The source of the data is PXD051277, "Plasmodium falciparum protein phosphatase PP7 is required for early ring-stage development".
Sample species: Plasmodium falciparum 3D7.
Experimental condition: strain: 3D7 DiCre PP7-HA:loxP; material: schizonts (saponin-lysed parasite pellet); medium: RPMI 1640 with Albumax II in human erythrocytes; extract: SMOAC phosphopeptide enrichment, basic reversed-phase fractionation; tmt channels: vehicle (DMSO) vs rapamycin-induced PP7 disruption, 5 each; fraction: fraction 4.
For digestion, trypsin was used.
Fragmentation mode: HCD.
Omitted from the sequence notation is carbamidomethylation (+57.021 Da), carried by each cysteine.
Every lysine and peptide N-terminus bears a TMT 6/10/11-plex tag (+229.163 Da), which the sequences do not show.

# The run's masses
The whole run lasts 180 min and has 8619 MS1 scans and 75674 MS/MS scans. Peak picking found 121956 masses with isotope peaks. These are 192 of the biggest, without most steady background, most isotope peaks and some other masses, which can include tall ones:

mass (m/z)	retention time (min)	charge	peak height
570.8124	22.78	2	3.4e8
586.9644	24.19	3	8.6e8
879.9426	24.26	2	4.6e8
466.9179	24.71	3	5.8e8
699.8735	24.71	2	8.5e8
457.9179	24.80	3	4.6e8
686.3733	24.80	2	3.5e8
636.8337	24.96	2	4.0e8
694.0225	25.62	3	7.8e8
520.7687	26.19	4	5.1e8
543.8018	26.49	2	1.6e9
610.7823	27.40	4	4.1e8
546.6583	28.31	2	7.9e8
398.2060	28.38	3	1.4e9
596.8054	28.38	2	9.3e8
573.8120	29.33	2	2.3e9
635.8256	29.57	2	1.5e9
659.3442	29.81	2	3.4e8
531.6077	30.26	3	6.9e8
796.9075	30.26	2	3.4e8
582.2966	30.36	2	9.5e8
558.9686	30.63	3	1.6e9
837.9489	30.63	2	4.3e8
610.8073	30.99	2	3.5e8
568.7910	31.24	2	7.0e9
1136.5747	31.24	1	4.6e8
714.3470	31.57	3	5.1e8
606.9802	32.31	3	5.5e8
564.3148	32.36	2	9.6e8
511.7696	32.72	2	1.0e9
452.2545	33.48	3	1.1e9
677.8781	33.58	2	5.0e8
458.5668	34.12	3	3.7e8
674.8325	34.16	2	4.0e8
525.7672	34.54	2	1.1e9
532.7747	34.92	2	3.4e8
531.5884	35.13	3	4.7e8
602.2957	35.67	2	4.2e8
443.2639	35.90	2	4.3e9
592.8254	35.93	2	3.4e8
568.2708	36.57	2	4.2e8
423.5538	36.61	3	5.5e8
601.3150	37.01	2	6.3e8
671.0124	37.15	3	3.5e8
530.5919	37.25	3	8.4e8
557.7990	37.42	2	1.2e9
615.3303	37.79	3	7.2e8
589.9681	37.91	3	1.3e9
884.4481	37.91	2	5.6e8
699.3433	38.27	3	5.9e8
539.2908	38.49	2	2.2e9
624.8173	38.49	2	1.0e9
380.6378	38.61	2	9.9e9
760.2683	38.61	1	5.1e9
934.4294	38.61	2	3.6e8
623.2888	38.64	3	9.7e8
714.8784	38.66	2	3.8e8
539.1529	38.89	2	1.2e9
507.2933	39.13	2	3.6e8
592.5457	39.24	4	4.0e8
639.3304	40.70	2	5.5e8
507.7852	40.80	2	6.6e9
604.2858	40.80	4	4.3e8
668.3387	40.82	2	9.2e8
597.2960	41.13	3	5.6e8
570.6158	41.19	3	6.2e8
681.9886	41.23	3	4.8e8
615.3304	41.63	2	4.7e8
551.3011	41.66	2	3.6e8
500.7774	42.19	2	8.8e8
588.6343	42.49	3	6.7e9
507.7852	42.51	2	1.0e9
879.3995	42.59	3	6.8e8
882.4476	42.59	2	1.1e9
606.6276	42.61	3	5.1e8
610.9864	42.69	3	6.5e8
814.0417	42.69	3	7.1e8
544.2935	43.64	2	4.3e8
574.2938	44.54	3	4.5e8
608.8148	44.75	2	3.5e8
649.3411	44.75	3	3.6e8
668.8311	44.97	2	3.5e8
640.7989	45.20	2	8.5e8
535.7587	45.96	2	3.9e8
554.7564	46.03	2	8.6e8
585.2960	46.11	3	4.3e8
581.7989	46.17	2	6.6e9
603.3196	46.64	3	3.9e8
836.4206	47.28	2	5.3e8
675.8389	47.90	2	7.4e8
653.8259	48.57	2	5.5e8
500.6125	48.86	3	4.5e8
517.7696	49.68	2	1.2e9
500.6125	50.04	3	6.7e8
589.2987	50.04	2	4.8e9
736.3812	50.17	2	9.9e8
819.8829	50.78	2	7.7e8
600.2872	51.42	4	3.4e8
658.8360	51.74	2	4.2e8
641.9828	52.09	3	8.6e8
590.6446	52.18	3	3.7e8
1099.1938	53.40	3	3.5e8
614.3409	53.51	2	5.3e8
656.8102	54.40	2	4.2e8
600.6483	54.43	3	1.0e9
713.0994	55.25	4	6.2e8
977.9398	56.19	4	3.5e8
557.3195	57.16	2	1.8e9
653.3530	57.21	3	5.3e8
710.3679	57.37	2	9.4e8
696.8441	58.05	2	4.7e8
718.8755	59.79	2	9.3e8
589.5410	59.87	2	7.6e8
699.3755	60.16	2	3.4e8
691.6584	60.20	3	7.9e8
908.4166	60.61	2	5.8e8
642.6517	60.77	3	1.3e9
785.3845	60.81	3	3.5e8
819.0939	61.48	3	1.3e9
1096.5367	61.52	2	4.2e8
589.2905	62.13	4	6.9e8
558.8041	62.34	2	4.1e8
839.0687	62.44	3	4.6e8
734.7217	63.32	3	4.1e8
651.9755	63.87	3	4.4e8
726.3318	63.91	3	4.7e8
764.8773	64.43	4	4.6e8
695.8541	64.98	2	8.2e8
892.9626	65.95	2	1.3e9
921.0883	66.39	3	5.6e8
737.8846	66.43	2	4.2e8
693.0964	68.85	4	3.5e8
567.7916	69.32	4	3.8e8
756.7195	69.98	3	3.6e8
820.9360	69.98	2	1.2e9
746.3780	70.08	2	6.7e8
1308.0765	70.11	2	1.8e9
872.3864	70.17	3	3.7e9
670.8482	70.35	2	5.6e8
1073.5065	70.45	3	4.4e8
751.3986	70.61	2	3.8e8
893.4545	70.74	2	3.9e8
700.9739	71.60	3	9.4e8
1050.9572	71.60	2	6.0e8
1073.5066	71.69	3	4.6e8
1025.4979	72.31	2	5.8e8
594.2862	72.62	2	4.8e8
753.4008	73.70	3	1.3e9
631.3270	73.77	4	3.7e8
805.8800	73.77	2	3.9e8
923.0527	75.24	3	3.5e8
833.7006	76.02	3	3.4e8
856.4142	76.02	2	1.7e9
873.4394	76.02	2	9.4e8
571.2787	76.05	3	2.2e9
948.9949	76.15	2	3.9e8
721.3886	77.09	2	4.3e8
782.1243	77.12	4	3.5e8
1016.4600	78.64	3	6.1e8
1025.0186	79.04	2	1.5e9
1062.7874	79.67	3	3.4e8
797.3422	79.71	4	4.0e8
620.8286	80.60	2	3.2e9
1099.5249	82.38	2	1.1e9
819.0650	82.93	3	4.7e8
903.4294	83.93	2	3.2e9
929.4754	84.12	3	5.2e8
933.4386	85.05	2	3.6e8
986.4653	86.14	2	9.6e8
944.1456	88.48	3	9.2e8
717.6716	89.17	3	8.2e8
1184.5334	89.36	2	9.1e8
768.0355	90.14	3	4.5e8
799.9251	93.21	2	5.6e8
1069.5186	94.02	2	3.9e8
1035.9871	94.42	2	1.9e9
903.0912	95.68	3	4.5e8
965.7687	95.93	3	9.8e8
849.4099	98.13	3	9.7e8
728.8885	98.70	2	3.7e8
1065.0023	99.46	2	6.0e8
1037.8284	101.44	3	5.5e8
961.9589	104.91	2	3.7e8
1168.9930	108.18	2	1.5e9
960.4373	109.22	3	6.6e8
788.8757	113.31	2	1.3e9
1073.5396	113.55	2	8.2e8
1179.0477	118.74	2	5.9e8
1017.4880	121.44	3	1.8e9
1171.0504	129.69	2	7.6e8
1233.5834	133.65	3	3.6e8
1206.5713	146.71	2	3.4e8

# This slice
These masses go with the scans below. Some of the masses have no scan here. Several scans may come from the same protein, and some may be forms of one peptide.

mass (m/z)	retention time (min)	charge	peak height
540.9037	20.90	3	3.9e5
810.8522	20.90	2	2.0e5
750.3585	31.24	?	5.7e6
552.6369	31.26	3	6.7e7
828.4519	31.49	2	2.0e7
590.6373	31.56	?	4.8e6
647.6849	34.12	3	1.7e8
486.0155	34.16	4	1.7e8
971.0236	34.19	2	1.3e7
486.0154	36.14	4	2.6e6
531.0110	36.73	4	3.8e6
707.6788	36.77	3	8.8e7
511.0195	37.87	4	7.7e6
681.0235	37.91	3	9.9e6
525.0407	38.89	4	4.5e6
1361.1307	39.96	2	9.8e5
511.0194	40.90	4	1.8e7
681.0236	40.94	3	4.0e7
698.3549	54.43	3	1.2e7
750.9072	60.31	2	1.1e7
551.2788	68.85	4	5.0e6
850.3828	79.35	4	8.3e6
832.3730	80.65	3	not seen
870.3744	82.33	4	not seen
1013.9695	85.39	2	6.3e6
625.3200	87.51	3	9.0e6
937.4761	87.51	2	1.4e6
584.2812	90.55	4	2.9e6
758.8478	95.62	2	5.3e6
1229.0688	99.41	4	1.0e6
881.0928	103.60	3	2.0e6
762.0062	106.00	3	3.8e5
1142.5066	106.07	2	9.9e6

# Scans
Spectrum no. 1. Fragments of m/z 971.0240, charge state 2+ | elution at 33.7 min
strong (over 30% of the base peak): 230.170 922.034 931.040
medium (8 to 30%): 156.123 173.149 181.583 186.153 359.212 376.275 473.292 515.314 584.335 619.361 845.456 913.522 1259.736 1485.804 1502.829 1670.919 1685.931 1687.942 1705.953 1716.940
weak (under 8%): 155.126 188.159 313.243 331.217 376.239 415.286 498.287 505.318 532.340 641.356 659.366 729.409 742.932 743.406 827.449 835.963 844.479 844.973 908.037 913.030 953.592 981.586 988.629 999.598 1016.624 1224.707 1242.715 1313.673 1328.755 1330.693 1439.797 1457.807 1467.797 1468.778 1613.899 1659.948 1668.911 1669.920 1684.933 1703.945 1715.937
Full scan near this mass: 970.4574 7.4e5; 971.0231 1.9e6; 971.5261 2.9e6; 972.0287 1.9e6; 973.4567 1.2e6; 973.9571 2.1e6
Marked peaks:
ion	m/z
y(1)	376.275
y(2)	505.318
y(3)	619.361
y(5)	845.456
y(7)	1259.736
b(1)	359.212
b(2)	515.314
y(5)-H2O	827.449
y(7)-NH3	1242.715
y(8)-H3PO4	1328.755
y(9)-H3PO4 2+	742.932
b(2)-NH3	498.287
b(3)-H3PO4	584.335
b(4)-H3PO4	641.356
b(7)-H3PO4	1224.707
b(9)-H3PO4	1467.797
a(1)	331.217
prec-H3PO4 2+	922.034
cleaved tag	230.170
Top hit: ERS[Phospho]GKPENEK (prob. 99%)

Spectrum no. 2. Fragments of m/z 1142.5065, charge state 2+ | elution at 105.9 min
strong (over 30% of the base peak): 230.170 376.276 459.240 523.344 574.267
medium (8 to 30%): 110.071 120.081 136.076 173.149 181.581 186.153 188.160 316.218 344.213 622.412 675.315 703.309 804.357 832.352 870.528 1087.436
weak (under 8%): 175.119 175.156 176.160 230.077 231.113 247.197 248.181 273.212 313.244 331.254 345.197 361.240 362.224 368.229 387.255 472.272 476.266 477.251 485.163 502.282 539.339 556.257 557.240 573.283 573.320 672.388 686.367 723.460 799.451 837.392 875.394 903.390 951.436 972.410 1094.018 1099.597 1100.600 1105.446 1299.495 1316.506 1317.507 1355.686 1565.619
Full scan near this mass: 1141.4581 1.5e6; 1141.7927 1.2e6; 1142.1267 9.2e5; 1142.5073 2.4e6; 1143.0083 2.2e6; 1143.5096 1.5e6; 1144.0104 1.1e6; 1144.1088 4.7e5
Marked peaks:
ion	m/z
y(1)	376.276
y(2)	523.344
y(3)	622.412
y(4)	723.460
y(5)	870.528
y(8)	1099.597
b(1)	344.213
b(2)	459.240
b(3)	574.267
b(4)	703.309
b(5)	832.352
b(6)	903.390
b(3)-H2O	556.257
b(3)-NH3	557.240
b(7)-H3PO4	972.410
b(8)-H3PO4	1087.436
b(11)-H3PO4	1316.506
a(1)	316.218
a(4)	675.315
a(5)	804.357
a(6)	875.394
internal DGG	230.077
F immonium	120.081
cleaved tag	230.170
y(8) M+1	1100.600
b(11)-H3PO4 M+1	1317.507
Top hit: NDDEEAS[Phospho]DGGDFTVFK (prob. 99%)

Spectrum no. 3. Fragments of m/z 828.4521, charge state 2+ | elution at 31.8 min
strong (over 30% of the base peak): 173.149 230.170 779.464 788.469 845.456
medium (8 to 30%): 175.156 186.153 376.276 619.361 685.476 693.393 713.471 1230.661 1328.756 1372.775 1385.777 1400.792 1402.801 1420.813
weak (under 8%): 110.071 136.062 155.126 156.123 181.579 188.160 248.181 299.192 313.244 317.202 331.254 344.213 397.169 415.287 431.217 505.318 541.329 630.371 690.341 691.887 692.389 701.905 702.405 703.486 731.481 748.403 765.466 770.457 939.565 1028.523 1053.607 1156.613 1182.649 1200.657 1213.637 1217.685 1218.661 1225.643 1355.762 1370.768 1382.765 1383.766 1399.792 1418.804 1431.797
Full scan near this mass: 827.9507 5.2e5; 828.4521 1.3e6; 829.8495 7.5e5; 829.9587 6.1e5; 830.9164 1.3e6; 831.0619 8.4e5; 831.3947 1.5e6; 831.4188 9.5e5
Against scan 1, this peptide measures about 285.14 Da lighter. Shared peaks include scan 1's y(1), y(2), y(3) and y(5).
Marked peaks:
ion	m/z
y(1)	376.276
y(2)	505.318
y(3)	619.361
y(4)	748.403
y(5)	845.456
y(7) 2+	630.371
b(1)	397.169
b(3)-H3PO4	713.471
b(5)-H3PO4	939.565
b(6)-H3PO4	1053.607
b(7)-H3PO4	1182.649
prec-H3PO4 2+	779.464
cleaved tag	230.170
Top hit: S[Phospho]GKPENEK (prob. 99%)

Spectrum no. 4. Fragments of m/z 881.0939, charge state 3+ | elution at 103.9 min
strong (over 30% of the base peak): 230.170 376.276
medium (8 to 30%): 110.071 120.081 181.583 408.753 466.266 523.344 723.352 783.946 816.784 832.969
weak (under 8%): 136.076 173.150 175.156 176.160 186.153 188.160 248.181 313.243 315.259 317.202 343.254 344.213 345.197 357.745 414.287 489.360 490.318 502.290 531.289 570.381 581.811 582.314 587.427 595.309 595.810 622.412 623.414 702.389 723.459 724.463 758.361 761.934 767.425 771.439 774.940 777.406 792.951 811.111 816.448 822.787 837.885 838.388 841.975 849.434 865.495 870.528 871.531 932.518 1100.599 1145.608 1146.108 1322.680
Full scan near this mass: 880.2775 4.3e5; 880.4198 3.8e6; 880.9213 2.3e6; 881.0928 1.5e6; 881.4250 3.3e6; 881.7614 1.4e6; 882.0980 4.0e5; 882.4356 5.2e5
Against scan 2, the neutral mass is about 357.26 Da heavier. The peaks in common include that scan's y(1), y(2), y(3), y(4) and y(5).
Marked peaks:
ion	m/z
y(1)	376.276
y(2)	523.344
y(3)	622.412
y(4)	723.459
y(5)	870.528
b(1)	587.427
b(3) 2+	408.753
b(4) 2+	466.266
b(6) 2+	595.309
F immonium	120.081
cleaved tag	230.170
Top hit: KNDDEEAS[Phospho]DGGDFTVFK (prob. 99%)

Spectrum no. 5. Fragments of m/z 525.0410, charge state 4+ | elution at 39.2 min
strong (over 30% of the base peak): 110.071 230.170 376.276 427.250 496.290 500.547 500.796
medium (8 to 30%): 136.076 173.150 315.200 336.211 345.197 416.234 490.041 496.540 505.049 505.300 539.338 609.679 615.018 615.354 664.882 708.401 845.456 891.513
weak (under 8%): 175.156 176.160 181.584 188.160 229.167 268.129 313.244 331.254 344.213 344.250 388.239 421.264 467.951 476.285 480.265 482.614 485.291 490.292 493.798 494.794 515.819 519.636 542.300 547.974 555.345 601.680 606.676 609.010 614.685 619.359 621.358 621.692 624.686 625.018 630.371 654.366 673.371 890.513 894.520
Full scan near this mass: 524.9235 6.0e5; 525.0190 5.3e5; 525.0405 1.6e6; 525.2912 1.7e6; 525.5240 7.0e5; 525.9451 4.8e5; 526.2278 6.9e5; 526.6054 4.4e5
Relative to scan 1, the neutral mass is about 156.10 Da heavier. The peaks in common include scan 1's y(1), y(3) and y(5).
Marked peaks:
ion	m/z
y(1)	376.276
y(3)	619.359
y(5)	845.456
y(7) 2+	630.371
b(3) 2+	336.211
y(8)-H3PO4 2+	664.882
prec-H3PO4 4+	500.547
cleaved tag	230.170
prec-H3PO4 4+ M+1	500.796
Top hit: RERS[Phospho]GKPENEK (prob. 99%)

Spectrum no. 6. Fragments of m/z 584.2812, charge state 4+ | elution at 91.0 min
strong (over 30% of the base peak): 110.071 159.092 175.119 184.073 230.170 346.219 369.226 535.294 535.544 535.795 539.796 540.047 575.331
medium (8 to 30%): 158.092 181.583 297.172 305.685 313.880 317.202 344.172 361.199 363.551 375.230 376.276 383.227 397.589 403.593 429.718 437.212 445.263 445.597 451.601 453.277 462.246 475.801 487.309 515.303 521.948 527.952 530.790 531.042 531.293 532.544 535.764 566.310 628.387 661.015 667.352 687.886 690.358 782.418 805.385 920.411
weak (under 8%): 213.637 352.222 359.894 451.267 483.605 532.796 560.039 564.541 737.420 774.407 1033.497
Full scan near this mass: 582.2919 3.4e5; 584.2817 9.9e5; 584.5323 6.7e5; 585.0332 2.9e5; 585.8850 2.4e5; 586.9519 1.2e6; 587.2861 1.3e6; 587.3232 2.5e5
Marked peaks:
ion	m/z
y(1)	175.119
y(2)	361.199
y(3)	462.246
y(4)	575.331
y(5)	690.358
y(6)	805.385
y(7)	920.411
y(8)	1033.497
b(1)	317.202
b(3) 2+	305.685
y(1)-NH3	158.092
y(2)-NH3	344.172
b(3)-NH3 2+	297.172
b(4)-NH3 2+	475.801
H immonium	110.071
W immonium	159.092
cleaved tag	230.170
Top hit: SHRKS[Phospho]S[Phospho]IDDDLTWR (prob. 95%)

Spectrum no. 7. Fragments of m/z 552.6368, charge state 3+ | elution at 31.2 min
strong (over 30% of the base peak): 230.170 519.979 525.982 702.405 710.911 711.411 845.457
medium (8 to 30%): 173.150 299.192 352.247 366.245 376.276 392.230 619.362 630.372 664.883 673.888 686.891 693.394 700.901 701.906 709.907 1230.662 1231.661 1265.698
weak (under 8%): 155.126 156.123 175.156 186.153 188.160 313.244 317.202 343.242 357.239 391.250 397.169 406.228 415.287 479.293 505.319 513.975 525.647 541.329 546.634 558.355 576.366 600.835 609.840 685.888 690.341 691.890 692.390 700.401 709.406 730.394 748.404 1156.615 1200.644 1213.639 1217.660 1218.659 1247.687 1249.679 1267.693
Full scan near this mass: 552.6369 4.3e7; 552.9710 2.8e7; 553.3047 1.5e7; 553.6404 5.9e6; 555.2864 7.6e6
The same neutral mass as scan 3, in a different charge state. Shared peaks include that scan's b(1), y(1), y(2), y(3), y(4), y(5) and y(7) 2+.
Marked peaks:
ion	m/z
y(1)	376.276
y(2)	505.319
y(3)	619.362
y(4)	748.404
y(5)	845.457
y(7) 2+	630.372
b(1)	397.169
b(3) 2+	406.228
y(4)-H2O	730.394
b(3)-H3PO4 2+	357.239
prec-H3PO4 3+	519.979
prec-H2O 3+	546.634
cleaved tag	230.170
Top hit: S[Phospho]GKPENEK (prob. 99%)

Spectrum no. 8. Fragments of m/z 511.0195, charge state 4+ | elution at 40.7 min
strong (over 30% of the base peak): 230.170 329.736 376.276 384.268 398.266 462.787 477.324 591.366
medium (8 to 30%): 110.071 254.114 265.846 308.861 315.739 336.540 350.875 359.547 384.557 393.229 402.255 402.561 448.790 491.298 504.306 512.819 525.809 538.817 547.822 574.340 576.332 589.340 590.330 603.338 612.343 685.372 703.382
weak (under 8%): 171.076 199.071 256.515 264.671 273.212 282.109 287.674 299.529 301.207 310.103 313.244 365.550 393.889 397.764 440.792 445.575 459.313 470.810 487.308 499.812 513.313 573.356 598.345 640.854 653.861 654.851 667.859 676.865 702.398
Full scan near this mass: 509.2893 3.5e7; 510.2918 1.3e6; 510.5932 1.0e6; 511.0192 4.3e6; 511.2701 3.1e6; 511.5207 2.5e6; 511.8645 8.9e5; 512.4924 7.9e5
Marked peaks:
ion	m/z
y(1)	376.276
y(2)	477.324
y(3)	591.366
b(1)	301.207
b(2) 2+	329.736
b(3) 2+	398.266
b(3) 3+	265.846
b(4) 2+	462.787
b(4) 3+	308.861
y(2)-H2O	459.313
y(3)-H2O	573.356
y(3)-NH3	574.340
y(3)-NH3 2+	287.674
y(4)-H2O	702.398
y(4)-NH3	703.382
b(5)-H3PO4 2+	504.306
b(6)-H3PO4 2+	547.822
b(7)-H3PO4 2+	612.343
b(8)-H3PO4 2+	676.865
a(1)	273.212
H immonium	110.071
cleaved tag	230.170
Top hit: AKHET[Phospho]SEENTK (prob. 65%) / AKHETS[Phospho]EENTK (prob. 35%)
These differ only in where the modification sits.

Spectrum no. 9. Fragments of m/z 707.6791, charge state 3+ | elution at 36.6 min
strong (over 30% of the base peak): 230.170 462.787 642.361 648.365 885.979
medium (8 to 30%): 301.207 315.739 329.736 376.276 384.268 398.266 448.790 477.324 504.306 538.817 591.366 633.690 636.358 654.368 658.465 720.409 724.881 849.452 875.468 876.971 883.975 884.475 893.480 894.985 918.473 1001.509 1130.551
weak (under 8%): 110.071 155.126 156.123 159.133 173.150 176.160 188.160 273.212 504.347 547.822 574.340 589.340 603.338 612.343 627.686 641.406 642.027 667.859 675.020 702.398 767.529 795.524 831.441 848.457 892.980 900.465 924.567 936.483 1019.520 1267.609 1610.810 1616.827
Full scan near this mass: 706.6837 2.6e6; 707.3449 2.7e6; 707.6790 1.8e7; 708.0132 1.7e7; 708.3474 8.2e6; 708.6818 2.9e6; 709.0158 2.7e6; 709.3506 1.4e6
Marked peaks:
ion	m/z
y(1)	376.276
y(2)	477.324
y(3)	591.366
y(4)	720.409
y(5)	849.452
b(1)	301.207
b(2)	658.465
b(2) 2+	329.736
b(3)	795.524
b(3) 2+	398.266
b(4)	924.567
b(4) 2+	462.787
y(3)-NH3	574.340
y(4)-H2O	702.398
y(5)-H2O	831.441
y(6)-H3PO4	918.473
b(5)-H3PO4 2+	504.306
a(1)	273.212
a(3)	767.529
prec-H3PO4 3+	675.020
H immonium	110.071
cleaved tag	230.170
Top hit: AKHET[Phospho]S[Phospho]EENTK (prob. 99%)

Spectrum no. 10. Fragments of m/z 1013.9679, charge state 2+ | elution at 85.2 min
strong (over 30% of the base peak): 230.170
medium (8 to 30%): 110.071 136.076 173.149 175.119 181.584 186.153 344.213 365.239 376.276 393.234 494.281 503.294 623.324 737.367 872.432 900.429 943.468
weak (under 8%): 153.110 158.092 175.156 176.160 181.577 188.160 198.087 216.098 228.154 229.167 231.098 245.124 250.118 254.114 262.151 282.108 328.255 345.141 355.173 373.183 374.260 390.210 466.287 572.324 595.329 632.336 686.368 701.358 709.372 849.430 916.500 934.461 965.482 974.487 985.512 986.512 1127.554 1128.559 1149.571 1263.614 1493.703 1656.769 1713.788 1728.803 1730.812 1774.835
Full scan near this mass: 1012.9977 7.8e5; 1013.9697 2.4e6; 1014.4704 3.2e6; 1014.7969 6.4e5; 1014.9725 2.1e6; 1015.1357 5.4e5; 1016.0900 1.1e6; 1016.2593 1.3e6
Marked peaks:
ion	m/z
y(1)	175.119
y(2)	262.151
y(3)	390.210
y(4)	503.294
y(5)	632.336
b(1)	393.234
b(2)	494.281
b(3)	623.324
b(4)	737.367
b(5)	900.429
b(7)	1127.554
y(1)-NH3	158.092
y(2)-NH3	245.124
y(3)-NH3	373.183
y(6)-H3PO4	701.358
a(1)	365.239
a(2)	466.287
a(3)	595.329
a(4)	709.372
a(5)	872.432
internal TEN	345.141
Y immonium	136.076
cleaved tag	230.170
b(7) M+1	1128.559
Top hit: YTENYINTS[Phospho]ELQSR (prob. 90%) / YTENYINT[Phospho]SELQSR (prob. 10%)
These differ only in where the modification sits.

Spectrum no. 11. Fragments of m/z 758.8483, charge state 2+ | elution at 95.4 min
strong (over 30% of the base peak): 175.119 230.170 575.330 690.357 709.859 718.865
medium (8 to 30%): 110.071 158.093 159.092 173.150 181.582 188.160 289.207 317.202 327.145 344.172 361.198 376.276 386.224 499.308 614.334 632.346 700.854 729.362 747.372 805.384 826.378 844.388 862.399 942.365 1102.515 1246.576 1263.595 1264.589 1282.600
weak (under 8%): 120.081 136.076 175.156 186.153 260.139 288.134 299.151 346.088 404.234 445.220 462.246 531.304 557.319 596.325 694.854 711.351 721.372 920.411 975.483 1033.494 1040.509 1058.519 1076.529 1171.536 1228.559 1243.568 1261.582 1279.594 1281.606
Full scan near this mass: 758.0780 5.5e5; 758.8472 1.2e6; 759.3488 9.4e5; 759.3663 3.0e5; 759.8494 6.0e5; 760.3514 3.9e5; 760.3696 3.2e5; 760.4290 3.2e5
Against scan 6, the neutral mass is about 817.41 Da lighter. Shared peaks include scan 6's y(1), y(2), y(3), y(4), y(5), y(6), y(7) and y(8).
Marked peaks:
ion	m/z
y(1)	175.119
y(2)	361.198
y(3)	462.246
y(4)	575.330
y(5)	690.357
y(6)	805.384
y(7)	920.411
y(8)	1033.494
b(1)	317.202
b(6)	942.365
y(1)-NH3	158.093
y(2)-NH3	344.172
y(3)-NH3	445.220
y(4)-H2O	557.319
y(9)-H3PO4	1102.515
b(2)-H3PO4	386.224
b(3)-H3PO4	499.308
b(4)-H3PO4	614.334
b(5)-H3PO4	729.362
b(6)-H3PO4	844.388
b(8)-H3PO4	1058.519
a(1)	289.207
prec-H3PO4 2+	709.859
internal TW-CO	260.139
internal TW	288.134
internal DDD	346.088
W immonium	159.092
cleaved tag	230.170
Top hit: SS[Phospho]IDDDLTWR (prob. 99%)

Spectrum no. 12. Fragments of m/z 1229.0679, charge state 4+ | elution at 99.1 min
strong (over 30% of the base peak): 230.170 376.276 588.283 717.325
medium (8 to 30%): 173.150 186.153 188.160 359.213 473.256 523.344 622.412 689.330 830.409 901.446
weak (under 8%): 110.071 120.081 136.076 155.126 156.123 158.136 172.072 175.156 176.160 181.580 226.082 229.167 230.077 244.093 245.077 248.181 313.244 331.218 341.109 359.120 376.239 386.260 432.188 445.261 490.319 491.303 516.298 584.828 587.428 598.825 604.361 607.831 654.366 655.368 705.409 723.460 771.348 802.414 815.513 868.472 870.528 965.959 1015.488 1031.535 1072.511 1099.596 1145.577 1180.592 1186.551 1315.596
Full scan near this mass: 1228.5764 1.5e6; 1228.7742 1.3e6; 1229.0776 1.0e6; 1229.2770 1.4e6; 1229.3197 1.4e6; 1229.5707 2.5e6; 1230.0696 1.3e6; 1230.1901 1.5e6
Relative to scan 4, this peptide measures about 2271.98 Da heavier. Recurring here: scan 4's y(1), y(2), y(3), y(4) and y(5).
Marked peaks:
ion	m/z
y(1)	376.276
y(2)	523.344
y(3)	622.412
y(4)	723.460
y(5)	870.528
y(8)	1099.596
b(1)	359.213
b(2)	473.256
b(3)	588.283
b(4)	717.325
b(5)	830.409
b(6)	901.446
b(7)	1015.488
b(8)	1072.511
b(9)	1186.551
b(10)	1315.596
a(1)	331.218
a(2)	445.261
a(4)	689.330
a(5)	802.414
internal NG	172.072
internal NE-H2O	226.082
internal ND	230.077
internal NE	244.093
internal DE	245.077
internal NDE-H2O	341.109
internal NDE	359.120
F immonium	120.081
cleaved tag	230.170
Top hit: ENDELANGNEENENDEVKKNDDEEAS[Phospho]DGGDFTVFK (prob. 90%)

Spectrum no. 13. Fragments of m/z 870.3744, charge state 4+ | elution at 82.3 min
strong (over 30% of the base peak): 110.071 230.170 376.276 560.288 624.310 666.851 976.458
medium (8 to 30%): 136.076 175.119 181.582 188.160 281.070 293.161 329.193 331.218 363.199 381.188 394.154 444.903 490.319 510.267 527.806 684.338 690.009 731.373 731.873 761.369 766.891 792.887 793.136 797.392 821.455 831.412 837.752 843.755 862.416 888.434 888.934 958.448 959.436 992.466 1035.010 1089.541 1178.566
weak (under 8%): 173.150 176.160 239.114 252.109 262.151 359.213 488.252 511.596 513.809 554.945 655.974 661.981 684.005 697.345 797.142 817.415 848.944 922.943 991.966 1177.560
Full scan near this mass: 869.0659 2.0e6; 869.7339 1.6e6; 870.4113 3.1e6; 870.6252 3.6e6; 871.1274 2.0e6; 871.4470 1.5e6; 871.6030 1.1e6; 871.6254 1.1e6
Marked peaks:
ion	m/z
y(1)	175.119
y(2)	262.151
y(3)	363.199
y(4)	510.267
y(5)	624.310
y(6)	761.369
y(6) 2+	381.188
y(7)	862.416
y(8)	976.458
y(9)	1089.541
b(1)	331.218
b(3)	560.288
b(4)	697.345
b(5) 2+	527.806
b(7) 2+	666.851
b(7) 3+	444.903
b(8) 2+	731.373
b(9) 2+	766.891
b(9) 3+	511.596
b(10) 2+	831.412
b(11) 2+	888.434
y(8)-H2O	958.448
y(8)-NH3	959.436
b(12)-H3PO4 2+	922.943
internal TH	239.114
internal HN	252.109
H immonium	110.071
Y immonium	136.076
cleaved tag	230.170
b(8) 2+ M+1	731.873
b(11) 2+ M+1	888.934
Top hit: TNDHKYDEAENS[Phospho]S[Phospho]S[Phospho]LLNTHNFTSR (prob. 98%)

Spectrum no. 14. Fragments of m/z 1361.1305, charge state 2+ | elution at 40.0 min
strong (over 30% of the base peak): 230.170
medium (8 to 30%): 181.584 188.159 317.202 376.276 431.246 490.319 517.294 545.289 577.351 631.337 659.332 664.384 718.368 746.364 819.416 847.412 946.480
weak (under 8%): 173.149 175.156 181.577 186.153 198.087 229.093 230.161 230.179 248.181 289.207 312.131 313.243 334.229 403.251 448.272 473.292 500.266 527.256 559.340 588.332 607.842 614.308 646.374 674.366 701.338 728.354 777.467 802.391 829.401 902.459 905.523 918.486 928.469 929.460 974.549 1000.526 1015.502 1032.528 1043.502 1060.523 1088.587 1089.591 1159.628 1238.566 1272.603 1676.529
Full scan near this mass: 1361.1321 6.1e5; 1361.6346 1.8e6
Marked peaks:
ion	m/z
y(1)	376.276
y(2)	490.319
y(3)	577.351
y(4)	664.384
y(5)	777.467
y(6)	905.523
b(1)	317.202
b(2)	431.246
b(3)	545.289
b(4)	659.332
b(5)	746.364
b(6)	847.412
b(7)	946.480
b(8)	1060.523
y(2)-NH3	473.292
y(3)-H2O	559.340
y(4)-H2O	646.374
y(7)-H3PO4	974.549
y(8)-H3PO4	1088.587
y(9)-H3PO4	1159.628
b(5)-H2O	728.354
b(6)-H2O	829.401
b(7)-H2O	928.469
b(7)-NH3	929.460
b(8)-NH3	1043.502
b(10)-CH4SO	1272.603
a(1)	289.207
a(2)	403.251
a(3)	517.294
a(4)	631.337
a(5)	718.368
a(6)	819.416
a(7)	918.486
a(8)	1032.528
internal NN	229.093
cleaved tag	230.170
y(8)-H3PO4 M+1	1089.591
Top hit: SNNNSTVNM[Oxidation]EQANS[Phospho]QISSNK (prob. 99%)

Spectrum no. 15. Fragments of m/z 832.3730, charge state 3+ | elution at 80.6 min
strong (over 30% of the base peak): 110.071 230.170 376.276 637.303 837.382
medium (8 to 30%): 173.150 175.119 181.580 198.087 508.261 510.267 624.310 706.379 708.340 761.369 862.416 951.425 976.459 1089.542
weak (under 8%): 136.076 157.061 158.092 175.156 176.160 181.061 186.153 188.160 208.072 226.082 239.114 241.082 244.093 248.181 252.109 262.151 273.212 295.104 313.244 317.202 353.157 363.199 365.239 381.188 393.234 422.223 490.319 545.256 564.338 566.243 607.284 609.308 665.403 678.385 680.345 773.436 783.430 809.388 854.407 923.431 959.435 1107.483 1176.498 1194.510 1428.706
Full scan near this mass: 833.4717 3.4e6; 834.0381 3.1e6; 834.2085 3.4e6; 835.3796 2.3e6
Marked peaks:
ion	m/z
y(1)	175.119
y(2)	262.151
y(3)	363.199
y(4)	510.267
y(5)	624.310
y(6)	761.369
y(6) 2+	381.188
y(7)	862.416
y(8)	976.459
y(9)	1089.542
b(1)	393.234
b(2)	508.261
b(3)	637.303
b(4)	708.340
b(5)	837.382
b(6)	951.425
y(1)-NH3	158.092
y(5)-NH3	607.284
y(8)-NH3	959.435
b(8)-H3PO4	1107.483
b(9)-H3PO4	1194.510
a(1)	365.239
a(3)	609.308
a(4)	680.345
a(5)	809.388
a(6)	923.431
internal EN-H2O	226.082
internal TH	239.114
internal EN	244.093
internal HN	252.109
internal NTH	353.157
H immonium	110.071
Y immonium	136.076
cleaved tag	230.170
Top hit: YDEAENSS[Phospho]SLLNTHNFTSR picked at isotope +1 (prob. 45%) / YDEAENSSS[Phospho]LLNTHNFTSR picked at isotope +1 (prob. 25%) / YDEAENS[Phospho]SSLLNTHNFTSR picked at isotope +1 (prob. 25%)
These differ only in where the modification sits.

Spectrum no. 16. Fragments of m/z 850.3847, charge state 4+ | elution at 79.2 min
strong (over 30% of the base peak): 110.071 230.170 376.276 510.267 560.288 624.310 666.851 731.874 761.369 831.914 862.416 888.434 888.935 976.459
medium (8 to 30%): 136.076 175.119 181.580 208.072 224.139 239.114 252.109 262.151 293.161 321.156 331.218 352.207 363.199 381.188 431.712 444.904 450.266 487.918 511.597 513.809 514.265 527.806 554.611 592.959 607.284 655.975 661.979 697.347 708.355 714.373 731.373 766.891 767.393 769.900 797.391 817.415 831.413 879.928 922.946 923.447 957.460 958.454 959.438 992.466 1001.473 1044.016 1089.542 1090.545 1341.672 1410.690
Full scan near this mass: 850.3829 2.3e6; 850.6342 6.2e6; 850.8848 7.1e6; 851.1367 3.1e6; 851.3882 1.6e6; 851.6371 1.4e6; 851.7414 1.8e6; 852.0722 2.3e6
Marked peaks:
ion	m/z
y(1)	175.119
y(2)	262.151
y(3)	363.199
y(4)	510.267
y(5)	624.310
y(6)	761.369
y(6) 2+	381.188
y(7)	862.416
y(7) 2+	431.712
y(8)	976.459
y(9)	1089.542
b(1)	331.218
b(3)	560.288
b(4)	697.347
b(5) 2+	527.806
b(5) 3+	352.207
b(7) 2+	666.851
b(7) 3+	444.904
b(8) 2+	731.373
b(8) 3+	487.918
b(9) 2+	766.891
b(9) 3+	511.597
b(10) 2+	831.413
b(10) 3+	554.611
b(11) 2+	888.434
y(5)-NH3	607.284
y(8)-H2O	958.454
y(8)-NH3	959.438
b(11)-NH3 2+	879.928
b(12)-H3PO4 2+	922.946
internal TH	239.114
internal HN	252.109
H immonium	110.071
Y immonium	136.076
cleaved tag	230.170
b(8) 2+ M+1	731.874
b(9) 2+ M+1	767.393
b(10) 2+ M+1	831.914
b(11) 2+ M+1	888.935
b(12)-H3PO4 2+ M+1	923.447
y(9) M+1	1090.545
Top hit: TNDHKYDEAENS[Phospho]S[Phospho]SLLNTHNFTSR (prob. 45%) / TNDHKYDEAENS[Phospho]SS[Phospho]LLNTHNFTSR (prob. 35%) / TNDHKYDEAENSS[Phospho]S[Phospho]LLNTHNFTSR (prob. 15%)
These differ only in where the modification sits.

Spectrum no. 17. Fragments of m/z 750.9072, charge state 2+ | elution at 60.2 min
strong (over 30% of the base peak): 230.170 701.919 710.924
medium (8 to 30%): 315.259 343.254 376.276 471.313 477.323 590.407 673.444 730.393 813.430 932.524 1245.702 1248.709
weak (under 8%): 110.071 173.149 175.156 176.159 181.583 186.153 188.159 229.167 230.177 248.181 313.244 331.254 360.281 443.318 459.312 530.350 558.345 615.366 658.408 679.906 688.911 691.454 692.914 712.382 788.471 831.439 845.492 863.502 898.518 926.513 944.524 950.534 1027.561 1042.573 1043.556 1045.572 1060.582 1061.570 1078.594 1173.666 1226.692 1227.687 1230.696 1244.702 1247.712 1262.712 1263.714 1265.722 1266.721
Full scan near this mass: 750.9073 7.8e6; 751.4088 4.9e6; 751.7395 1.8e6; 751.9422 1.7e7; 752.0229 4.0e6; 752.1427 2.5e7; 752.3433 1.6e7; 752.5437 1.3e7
Marked peaks:
ion	m/z
y(1)	376.276
y(2)	477.323
y(3)	590.407
b(1)	343.254
b(2)	471.313
b(3)	558.345
b(4)	615.366
b(5)	730.393
y(2)-H2O	459.312
y(4)-H3PO4	673.444
y(5)-H3PO4	788.471
y(6)-H3PO4	845.492
y(7)-H3PO4	932.524
y(8)-H3PO4	1060.582
b(5)-H2O	712.382
b(6)-H3PO4	813.430
b(7)-H3PO4	926.513
b(8)-H3PO4	1027.561
a(1)	315.259
a(2)	443.318
a(3)	530.350
prec-H3PO4 2+	701.919
cleaved tag	230.170
Top hit: IQSGDT[Phospho]ITK (prob. 98%)

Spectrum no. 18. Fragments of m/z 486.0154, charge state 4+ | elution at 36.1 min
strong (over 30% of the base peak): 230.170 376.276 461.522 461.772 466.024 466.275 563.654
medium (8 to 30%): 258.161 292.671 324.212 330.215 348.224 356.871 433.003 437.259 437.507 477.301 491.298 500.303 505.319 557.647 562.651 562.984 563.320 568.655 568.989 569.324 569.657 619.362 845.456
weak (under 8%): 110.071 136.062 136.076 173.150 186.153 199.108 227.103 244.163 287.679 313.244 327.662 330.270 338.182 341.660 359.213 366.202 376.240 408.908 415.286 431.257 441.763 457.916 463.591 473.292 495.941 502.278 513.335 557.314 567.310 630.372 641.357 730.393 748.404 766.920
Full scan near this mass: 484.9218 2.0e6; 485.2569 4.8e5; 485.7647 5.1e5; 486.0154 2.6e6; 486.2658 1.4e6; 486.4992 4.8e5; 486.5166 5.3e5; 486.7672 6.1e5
The same neutral mass as scan 1, in a different charge state, but 2 min later. Recurring here: that scan's b(1), y(1), y(2), y(3) and y(5).
Marked peaks:
ion	m/z
y(1)	376.276
y(2)	505.319
y(3)	619.362
y(4)	748.404
y(5)	845.456
y(7) 2+	630.372
b(1)	359.213
b(2) 2+	258.161
b(3) 2+	341.660
b(5) 3+	366.202
y(4)-H2O	730.393
b(3)-H3PO4 2+	292.671
b(4)-H3PO4	641.357
prec-H3PO4 4+	461.522
cleaved tag	230.170
prec-H3PO4 4+ M+1	461.772
Top hit: ERS[Phospho]GKPENEK (prob. 99%)

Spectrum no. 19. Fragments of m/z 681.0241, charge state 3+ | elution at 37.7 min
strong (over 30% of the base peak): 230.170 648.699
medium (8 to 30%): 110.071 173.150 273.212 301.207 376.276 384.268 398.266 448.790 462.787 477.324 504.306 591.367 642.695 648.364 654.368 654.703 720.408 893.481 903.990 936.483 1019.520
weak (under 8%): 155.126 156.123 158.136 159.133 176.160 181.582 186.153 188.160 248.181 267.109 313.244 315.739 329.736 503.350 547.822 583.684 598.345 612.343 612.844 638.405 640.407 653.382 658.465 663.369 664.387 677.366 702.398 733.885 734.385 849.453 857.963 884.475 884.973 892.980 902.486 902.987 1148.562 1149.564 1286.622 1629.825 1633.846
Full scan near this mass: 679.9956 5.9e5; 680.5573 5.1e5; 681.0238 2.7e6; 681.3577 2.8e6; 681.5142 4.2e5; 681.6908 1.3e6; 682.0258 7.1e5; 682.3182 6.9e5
Against scan 9, this peptide measures about 79.96 Da lighter. Recurring here: that scan's b(2) 2+, b(3) 2+, b(4) 2+, y(1), y(2), y(3), y(4) and y(5).
Marked peaks:
ion	m/z
y(1)	376.276
y(2)	477.324
y(3)	591.367
y(4)	720.408
y(5)	849.453
y(6)	936.483
b(1)	301.207
b(2)	658.465
b(2) 2+	329.736
b(3) 2+	398.266
b(4) 2+	462.787
y(4)-H2O	702.398
y(7)-H3PO4	1019.520
y(8)-H3PO4	1148.562
b(5)-H3PO4 2+	504.306
b(6)-H3PO4 2+	547.822
b(7)-H3PO4 2+	612.343
b(9)-H3PO4 2+	733.885
a(1)	273.212
prec-H3PO4 3+	648.364
H immonium	110.071
cleaved tag	230.170
b(7)-H3PO4 2+ M+1	612.844
b(9)-H3PO4 2+ M+1	734.385
y(8)-H3PO4 M+1	1149.564
Top hit: AKHET[Phospho]SEENTK (prob. 98%)

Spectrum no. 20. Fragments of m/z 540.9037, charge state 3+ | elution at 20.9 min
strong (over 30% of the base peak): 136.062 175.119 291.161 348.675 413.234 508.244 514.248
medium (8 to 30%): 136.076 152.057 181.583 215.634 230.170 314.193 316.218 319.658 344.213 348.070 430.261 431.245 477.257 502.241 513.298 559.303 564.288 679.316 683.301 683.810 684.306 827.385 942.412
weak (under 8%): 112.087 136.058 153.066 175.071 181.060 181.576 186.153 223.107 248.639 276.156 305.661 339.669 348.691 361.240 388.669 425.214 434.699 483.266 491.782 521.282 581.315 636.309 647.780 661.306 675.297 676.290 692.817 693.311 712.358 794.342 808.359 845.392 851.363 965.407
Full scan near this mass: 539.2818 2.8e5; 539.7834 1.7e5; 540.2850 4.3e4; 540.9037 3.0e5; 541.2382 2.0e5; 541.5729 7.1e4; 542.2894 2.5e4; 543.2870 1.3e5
Marked peaks:
ion	m/z
y(1)	175.119
y(4)	581.315
y(4) 2+	291.161
y(5) 2+	348.675
y(7) 2+	434.699
b(2)	344.213
y(2)-NH3	314.193
y(3)-NH3	477.257
y(4)-NH3	564.288
y(5)-NH3	679.316
y(5)-H2O 2+	339.669
y(6)-NH3	794.342
y(7)-NH3	851.363
y(8)-NH3	965.407
b(3)-H3PO4	413.234
b(6)-H3PO4	712.358
b(7)-H3PO4	827.385
b(8)-H3PO4	942.412
a(2)	316.218
prec-H3PO4 3+	508.244
R-NH3 immonium	112.087
Y immonium	136.076
cleaved tag	230.170
Top hit: GGS[Phospho]QNGDDSYRR (prob. 99%)

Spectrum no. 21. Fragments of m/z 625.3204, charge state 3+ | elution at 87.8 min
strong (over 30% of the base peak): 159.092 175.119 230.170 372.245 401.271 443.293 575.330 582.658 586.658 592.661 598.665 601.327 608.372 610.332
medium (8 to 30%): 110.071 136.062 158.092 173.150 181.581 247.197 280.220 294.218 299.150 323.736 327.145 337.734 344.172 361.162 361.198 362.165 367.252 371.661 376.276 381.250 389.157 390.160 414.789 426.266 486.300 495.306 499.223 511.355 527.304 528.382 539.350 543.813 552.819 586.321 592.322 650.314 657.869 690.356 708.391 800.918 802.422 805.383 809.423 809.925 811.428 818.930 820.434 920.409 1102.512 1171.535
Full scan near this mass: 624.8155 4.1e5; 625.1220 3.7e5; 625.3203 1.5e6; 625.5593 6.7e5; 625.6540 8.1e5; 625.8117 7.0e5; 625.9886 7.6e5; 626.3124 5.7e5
Relative to scan 11, this peptide measures about 357.26 Da heavier. Shared peaks include scan 11's y(1), y(2), y(4), y(5), y(6) and y(7).
Marked peaks:
ion	m/z
y(1)	175.119
y(2)	361.198
y(4)	575.330
y(5)	690.356
y(6)	805.383
y(7)	920.409
b(1) 2+	294.218
b(2) 2+	337.734
b(7) 2+	650.314
y(1)-NH3	158.092
y(2)-NH3	344.172
y(9)-H3PO4	1102.512
b(3)-H3PO4 2+	372.245
b(5)-H3PO4 2+	486.300
b(6)-H3PO4 2+	543.813
b(7)-H3PO4 2+	601.327
b(8)-H3PO4 2+	657.869
b(9)-H3PO4 2+	708.391
prec-H3PO4 3+	592.661
W immonium	159.092
cleaved tag	230.170
Top hit: KSS[Phospho]IDDDLTWR (prob. 98%)

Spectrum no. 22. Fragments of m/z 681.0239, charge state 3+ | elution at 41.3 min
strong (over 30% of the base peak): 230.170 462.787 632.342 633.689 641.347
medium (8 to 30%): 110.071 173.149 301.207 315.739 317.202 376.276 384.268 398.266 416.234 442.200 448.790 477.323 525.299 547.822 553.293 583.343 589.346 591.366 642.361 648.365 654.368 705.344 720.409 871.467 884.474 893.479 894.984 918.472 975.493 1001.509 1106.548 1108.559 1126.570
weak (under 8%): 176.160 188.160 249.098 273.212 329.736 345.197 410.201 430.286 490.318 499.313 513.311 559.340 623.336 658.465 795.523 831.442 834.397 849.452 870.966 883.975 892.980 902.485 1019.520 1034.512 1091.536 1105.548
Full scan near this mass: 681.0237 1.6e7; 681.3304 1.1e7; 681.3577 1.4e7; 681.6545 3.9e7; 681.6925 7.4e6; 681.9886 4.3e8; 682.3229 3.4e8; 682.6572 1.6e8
Same precursor as scan 19, but 4 min later. A modification may sit on another residue here, which would move the fragments between the two sites. Shared peaks include scan 19's b(2) 2+, b(3) 2+, b(4) 2+, y(1), y(2), y(3), y(4) and y(5).
Marked peaks:
ion	m/z
y(1)	376.276
y(2)	477.323
y(3)	591.366
y(4)	720.409
y(5)	849.452
b(1)	301.207
b(2)	658.465
b(2) 2+	329.736
b(3)	795.523
b(3) 2+	398.266
b(4) 2+	462.787
b(5) 2+	513.311
y(5)-H2O	831.442
y(6)-H3PO4	918.472
y(7)-H3PO4	1019.520
b(6)-H3PO4 2+	547.822
a(1)	273.212
prec-H3PO4 3+	648.365
H immonium	110.071
cleaved tag	230.170
Top hit: AKHETS[Phospho]EENTK (prob. 95%)

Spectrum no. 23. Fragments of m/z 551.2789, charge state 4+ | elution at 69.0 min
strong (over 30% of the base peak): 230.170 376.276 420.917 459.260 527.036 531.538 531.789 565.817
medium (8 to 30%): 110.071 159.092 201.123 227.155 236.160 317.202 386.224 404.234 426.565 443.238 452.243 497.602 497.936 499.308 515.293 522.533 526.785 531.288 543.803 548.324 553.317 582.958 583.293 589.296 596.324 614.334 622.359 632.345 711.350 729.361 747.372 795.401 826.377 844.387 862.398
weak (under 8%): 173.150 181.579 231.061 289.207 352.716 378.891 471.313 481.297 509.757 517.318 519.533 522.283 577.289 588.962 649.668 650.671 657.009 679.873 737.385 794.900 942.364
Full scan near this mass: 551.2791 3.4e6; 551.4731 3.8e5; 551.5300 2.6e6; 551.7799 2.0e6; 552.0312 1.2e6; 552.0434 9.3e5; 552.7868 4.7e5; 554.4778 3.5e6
Marked peaks:
ion	m/z
y(1)	376.276
y(3)	548.324
y(4) 2+	352.716
b(1)	317.202
b(2)	404.234
b(3)	517.318
b(4)	632.345
b(5)	747.372
b(6)	862.398
y(6)-NH3 2+	515.293
b(2)-H2O	386.224
b(3)-H2O	499.308
b(4)-H2O	614.334
b(5)-H2O	729.361
b(6)-H2O	844.387
a(1)	289.207
prec-H3PO4 4+	526.785
W immonium	159.092
cleaved tag	230.170
prec-H3PO4 4+ M+1	527.036
Top hit: SSIDDDLT[Phospho]WRRGDK (prob. 98%)

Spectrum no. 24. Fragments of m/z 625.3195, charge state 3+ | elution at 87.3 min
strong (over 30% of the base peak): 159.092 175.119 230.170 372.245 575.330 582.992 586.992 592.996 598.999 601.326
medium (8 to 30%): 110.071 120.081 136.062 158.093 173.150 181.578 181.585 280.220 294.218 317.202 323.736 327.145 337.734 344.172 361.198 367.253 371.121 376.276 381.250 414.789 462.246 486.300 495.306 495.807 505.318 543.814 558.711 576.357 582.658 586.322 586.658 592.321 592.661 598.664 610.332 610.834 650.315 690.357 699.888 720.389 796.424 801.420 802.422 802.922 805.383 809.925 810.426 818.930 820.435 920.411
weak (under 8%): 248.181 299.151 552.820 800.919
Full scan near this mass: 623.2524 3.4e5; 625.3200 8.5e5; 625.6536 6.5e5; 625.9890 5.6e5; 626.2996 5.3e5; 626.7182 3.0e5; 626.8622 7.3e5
Same precursor as scan 21. Shared peaks include scan 21's b(2) 2+, b(7) 2+, y(1), y(2), y(4), y(5), y(6) and y(7).
Marked peaks:
ion	m/z
y(1)	175.119
y(2)	361.198
y(3)	462.246
y(4)	575.330
y(5)	690.357
y(6)	805.383
y(7)	920.411
b(1) 2+	294.218
b(2) 2+	337.734
b(7) 2+	650.315
y(1)-NH3	158.093
y(2)-NH3	344.172
b(3)-H3PO4 2+	372.245
b(5)-H3PO4 2+	486.300
b(6)-H3PO4 2+	543.814
b(7)-H3PO4 2+	601.326
prec-H3PO4 3+	592.661
W immonium	159.092
cleaved tag	230.170
Top hit: KSS[Phospho]IDDDLTWR (prob. 95%)

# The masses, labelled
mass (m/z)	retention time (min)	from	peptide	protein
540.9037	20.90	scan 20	GGS[Phospho]QNGDDSYRR	Eukaryotic translation initiation factor 3 subunit A (Q8I5S6)
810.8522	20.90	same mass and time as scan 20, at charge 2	GGS[Phospho]QNGDDSYRR	Eukaryotic translation initiation factor 3 subunit A (Q8I5S6)
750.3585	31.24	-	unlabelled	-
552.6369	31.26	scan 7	S[Phospho]GKPENEK	Eukaryotic translation initiation factor 3 subunit A (Q8I5S6)
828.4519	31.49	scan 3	S[Phospho]GKPENEK	Eukaryotic translation initiation factor 3 subunit A (Q8I5S6)
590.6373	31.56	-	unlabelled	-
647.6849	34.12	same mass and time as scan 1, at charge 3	ERS[Phospho]GKPENEK	Eukaryotic translation initiation factor 3 subunit A (Q8I5S6)
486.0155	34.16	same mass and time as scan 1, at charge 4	ERS[Phospho]GKPENEK	Eukaryotic translation initiation factor 3 subunit A (Q8I5S6)
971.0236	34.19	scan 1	ERS[Phospho]GKPENEK	Eukaryotic translation initiation factor 3 subunit A (Q8I5S6)
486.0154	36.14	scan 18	ERS[Phospho]GKPENEK	Eukaryotic translation initiation factor 3 subunit A (Q8I5S6)
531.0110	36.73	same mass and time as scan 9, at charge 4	AKHET[Phospho]S[Phospho]EENTK	Eukaryotic translation initiation factor 3 subunit A (Q8I5S6)
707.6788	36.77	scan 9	AKHET[Phospho]S[Phospho]EENTK	Eukaryotic translation initiation factor 3 subunit A (Q8I5S6)
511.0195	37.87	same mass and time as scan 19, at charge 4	AKHET[Phospho]SEENTK	Eukaryotic translation initiation factor 3 subunit A (Q8I5S6)
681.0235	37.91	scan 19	AKHET[Phospho]SEENTK	Eukaryotic translation initiation factor 3 subunit A (Q8I5S6)
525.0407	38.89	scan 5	RERS[Phospho]GKPENEK	Eukaryotic translation initiation factor 3 subunit A (Q8I5S6)
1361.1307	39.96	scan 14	SNNNSTVNM[Oxidation]EQANS[Phospho]QISSNK	Uncharacterized protein (Q8I3J7)
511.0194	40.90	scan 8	AKHET[Phospho]SEENTK (site uncertain)	Eukaryotic translation initiation factor 3 subunit A (Q8I5S6)
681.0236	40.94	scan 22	AKHETS[Phospho]EENTK	Eukaryotic translation initiation factor 3 subunit A (Q8I5S6)
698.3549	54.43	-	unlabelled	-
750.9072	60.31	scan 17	IQSGDT[Phospho]ITK	Eukaryotic translation initiation factor 3 subunit A (Q8I5S6)
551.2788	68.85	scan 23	SSIDDDLT[Phospho]WRRGDK	Eukaryotic translation initiation factor 3 subunit A (Q8I5S6)
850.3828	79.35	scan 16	TNDHKYDEAENS[Phospho]S[Phospho]SLLNTHNFTSR (site uncertain)	Uncharacterized protein (Q8I3J7)
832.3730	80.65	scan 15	YDEAENSS[Phospho]SLLNTHNFTSR picked at isotope +1 (site uncertain)	Uncharacterized protein (Q8I3J7)
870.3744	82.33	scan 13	TNDHKYDEAENS[Phospho]S[Phospho]S[Phospho]LLNTHNFTSR	Uncharacterized protein (Q8I3J7)
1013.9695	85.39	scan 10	YTENYINTS[Phospho]ELQSR (site uncertain)	Uncharacterized protein (Q8I3J7)
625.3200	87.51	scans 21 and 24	KSS[Phospho]IDDDLTWR	Eukaryotic translation initiation factor 3 subunit A (Q8I5S6)
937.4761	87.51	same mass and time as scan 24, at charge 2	KSS[Phospho]IDDDLTWR	Eukaryotic translation initiation factor 3 subunit A (Q8I5S6)
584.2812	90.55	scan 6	SHRKS[Phospho]S[Phospho]IDDDLTWR	Eukaryotic translation initiation factor 3 subunit A (Q8I5S6)
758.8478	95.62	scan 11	SS[Phospho]IDDDLTWR	Eukaryotic translation initiation factor 3 subunit A (Q8I5S6)
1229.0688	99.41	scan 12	ENDELANGNEENENDEVKKNDDEEAS[Phospho]DGGDFTVFK	Eukaryotic translation initiation factor 3 subunit A (Q8I5S6)
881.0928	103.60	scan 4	KNDDEEAS[Phospho]DGGDFTVFK	Eukaryotic translation initiation factor 3 subunit A (Q8I5S6)
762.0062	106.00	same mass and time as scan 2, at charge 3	NDDEEAS[Phospho]DGGDFTVFK	Eukaryotic translation initiation factor 3 subunit A (Q8I5S6)
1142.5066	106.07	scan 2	NDDEEAS[Phospho]DGGDFTVFK	Eukaryotic translation initiation factor 3 subunit A (Q8I5S6)

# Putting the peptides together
- Scans 1, 2, 3, 4, 5, 6, 7, 8, 9, 11, 12, 17, 18, 19, 20, 21, 22, 23 and 24: 13 peptides of Eukaryotic translation initiation factor 3 subunit A (PF3D7_1212700, Q8I5S6). These scans cover residues 357-365, 1024-1053, 1239-1249, 1280-1290 and 1330-1364 of its 1377 residues.
- Scans 10, 13, 14, 15 and 16: 4 peptides of Uncharacterized protein (PF3D7_0526800, Q8I3J7). These scans cover residues 258-271 and 307-350 of its 368 residues.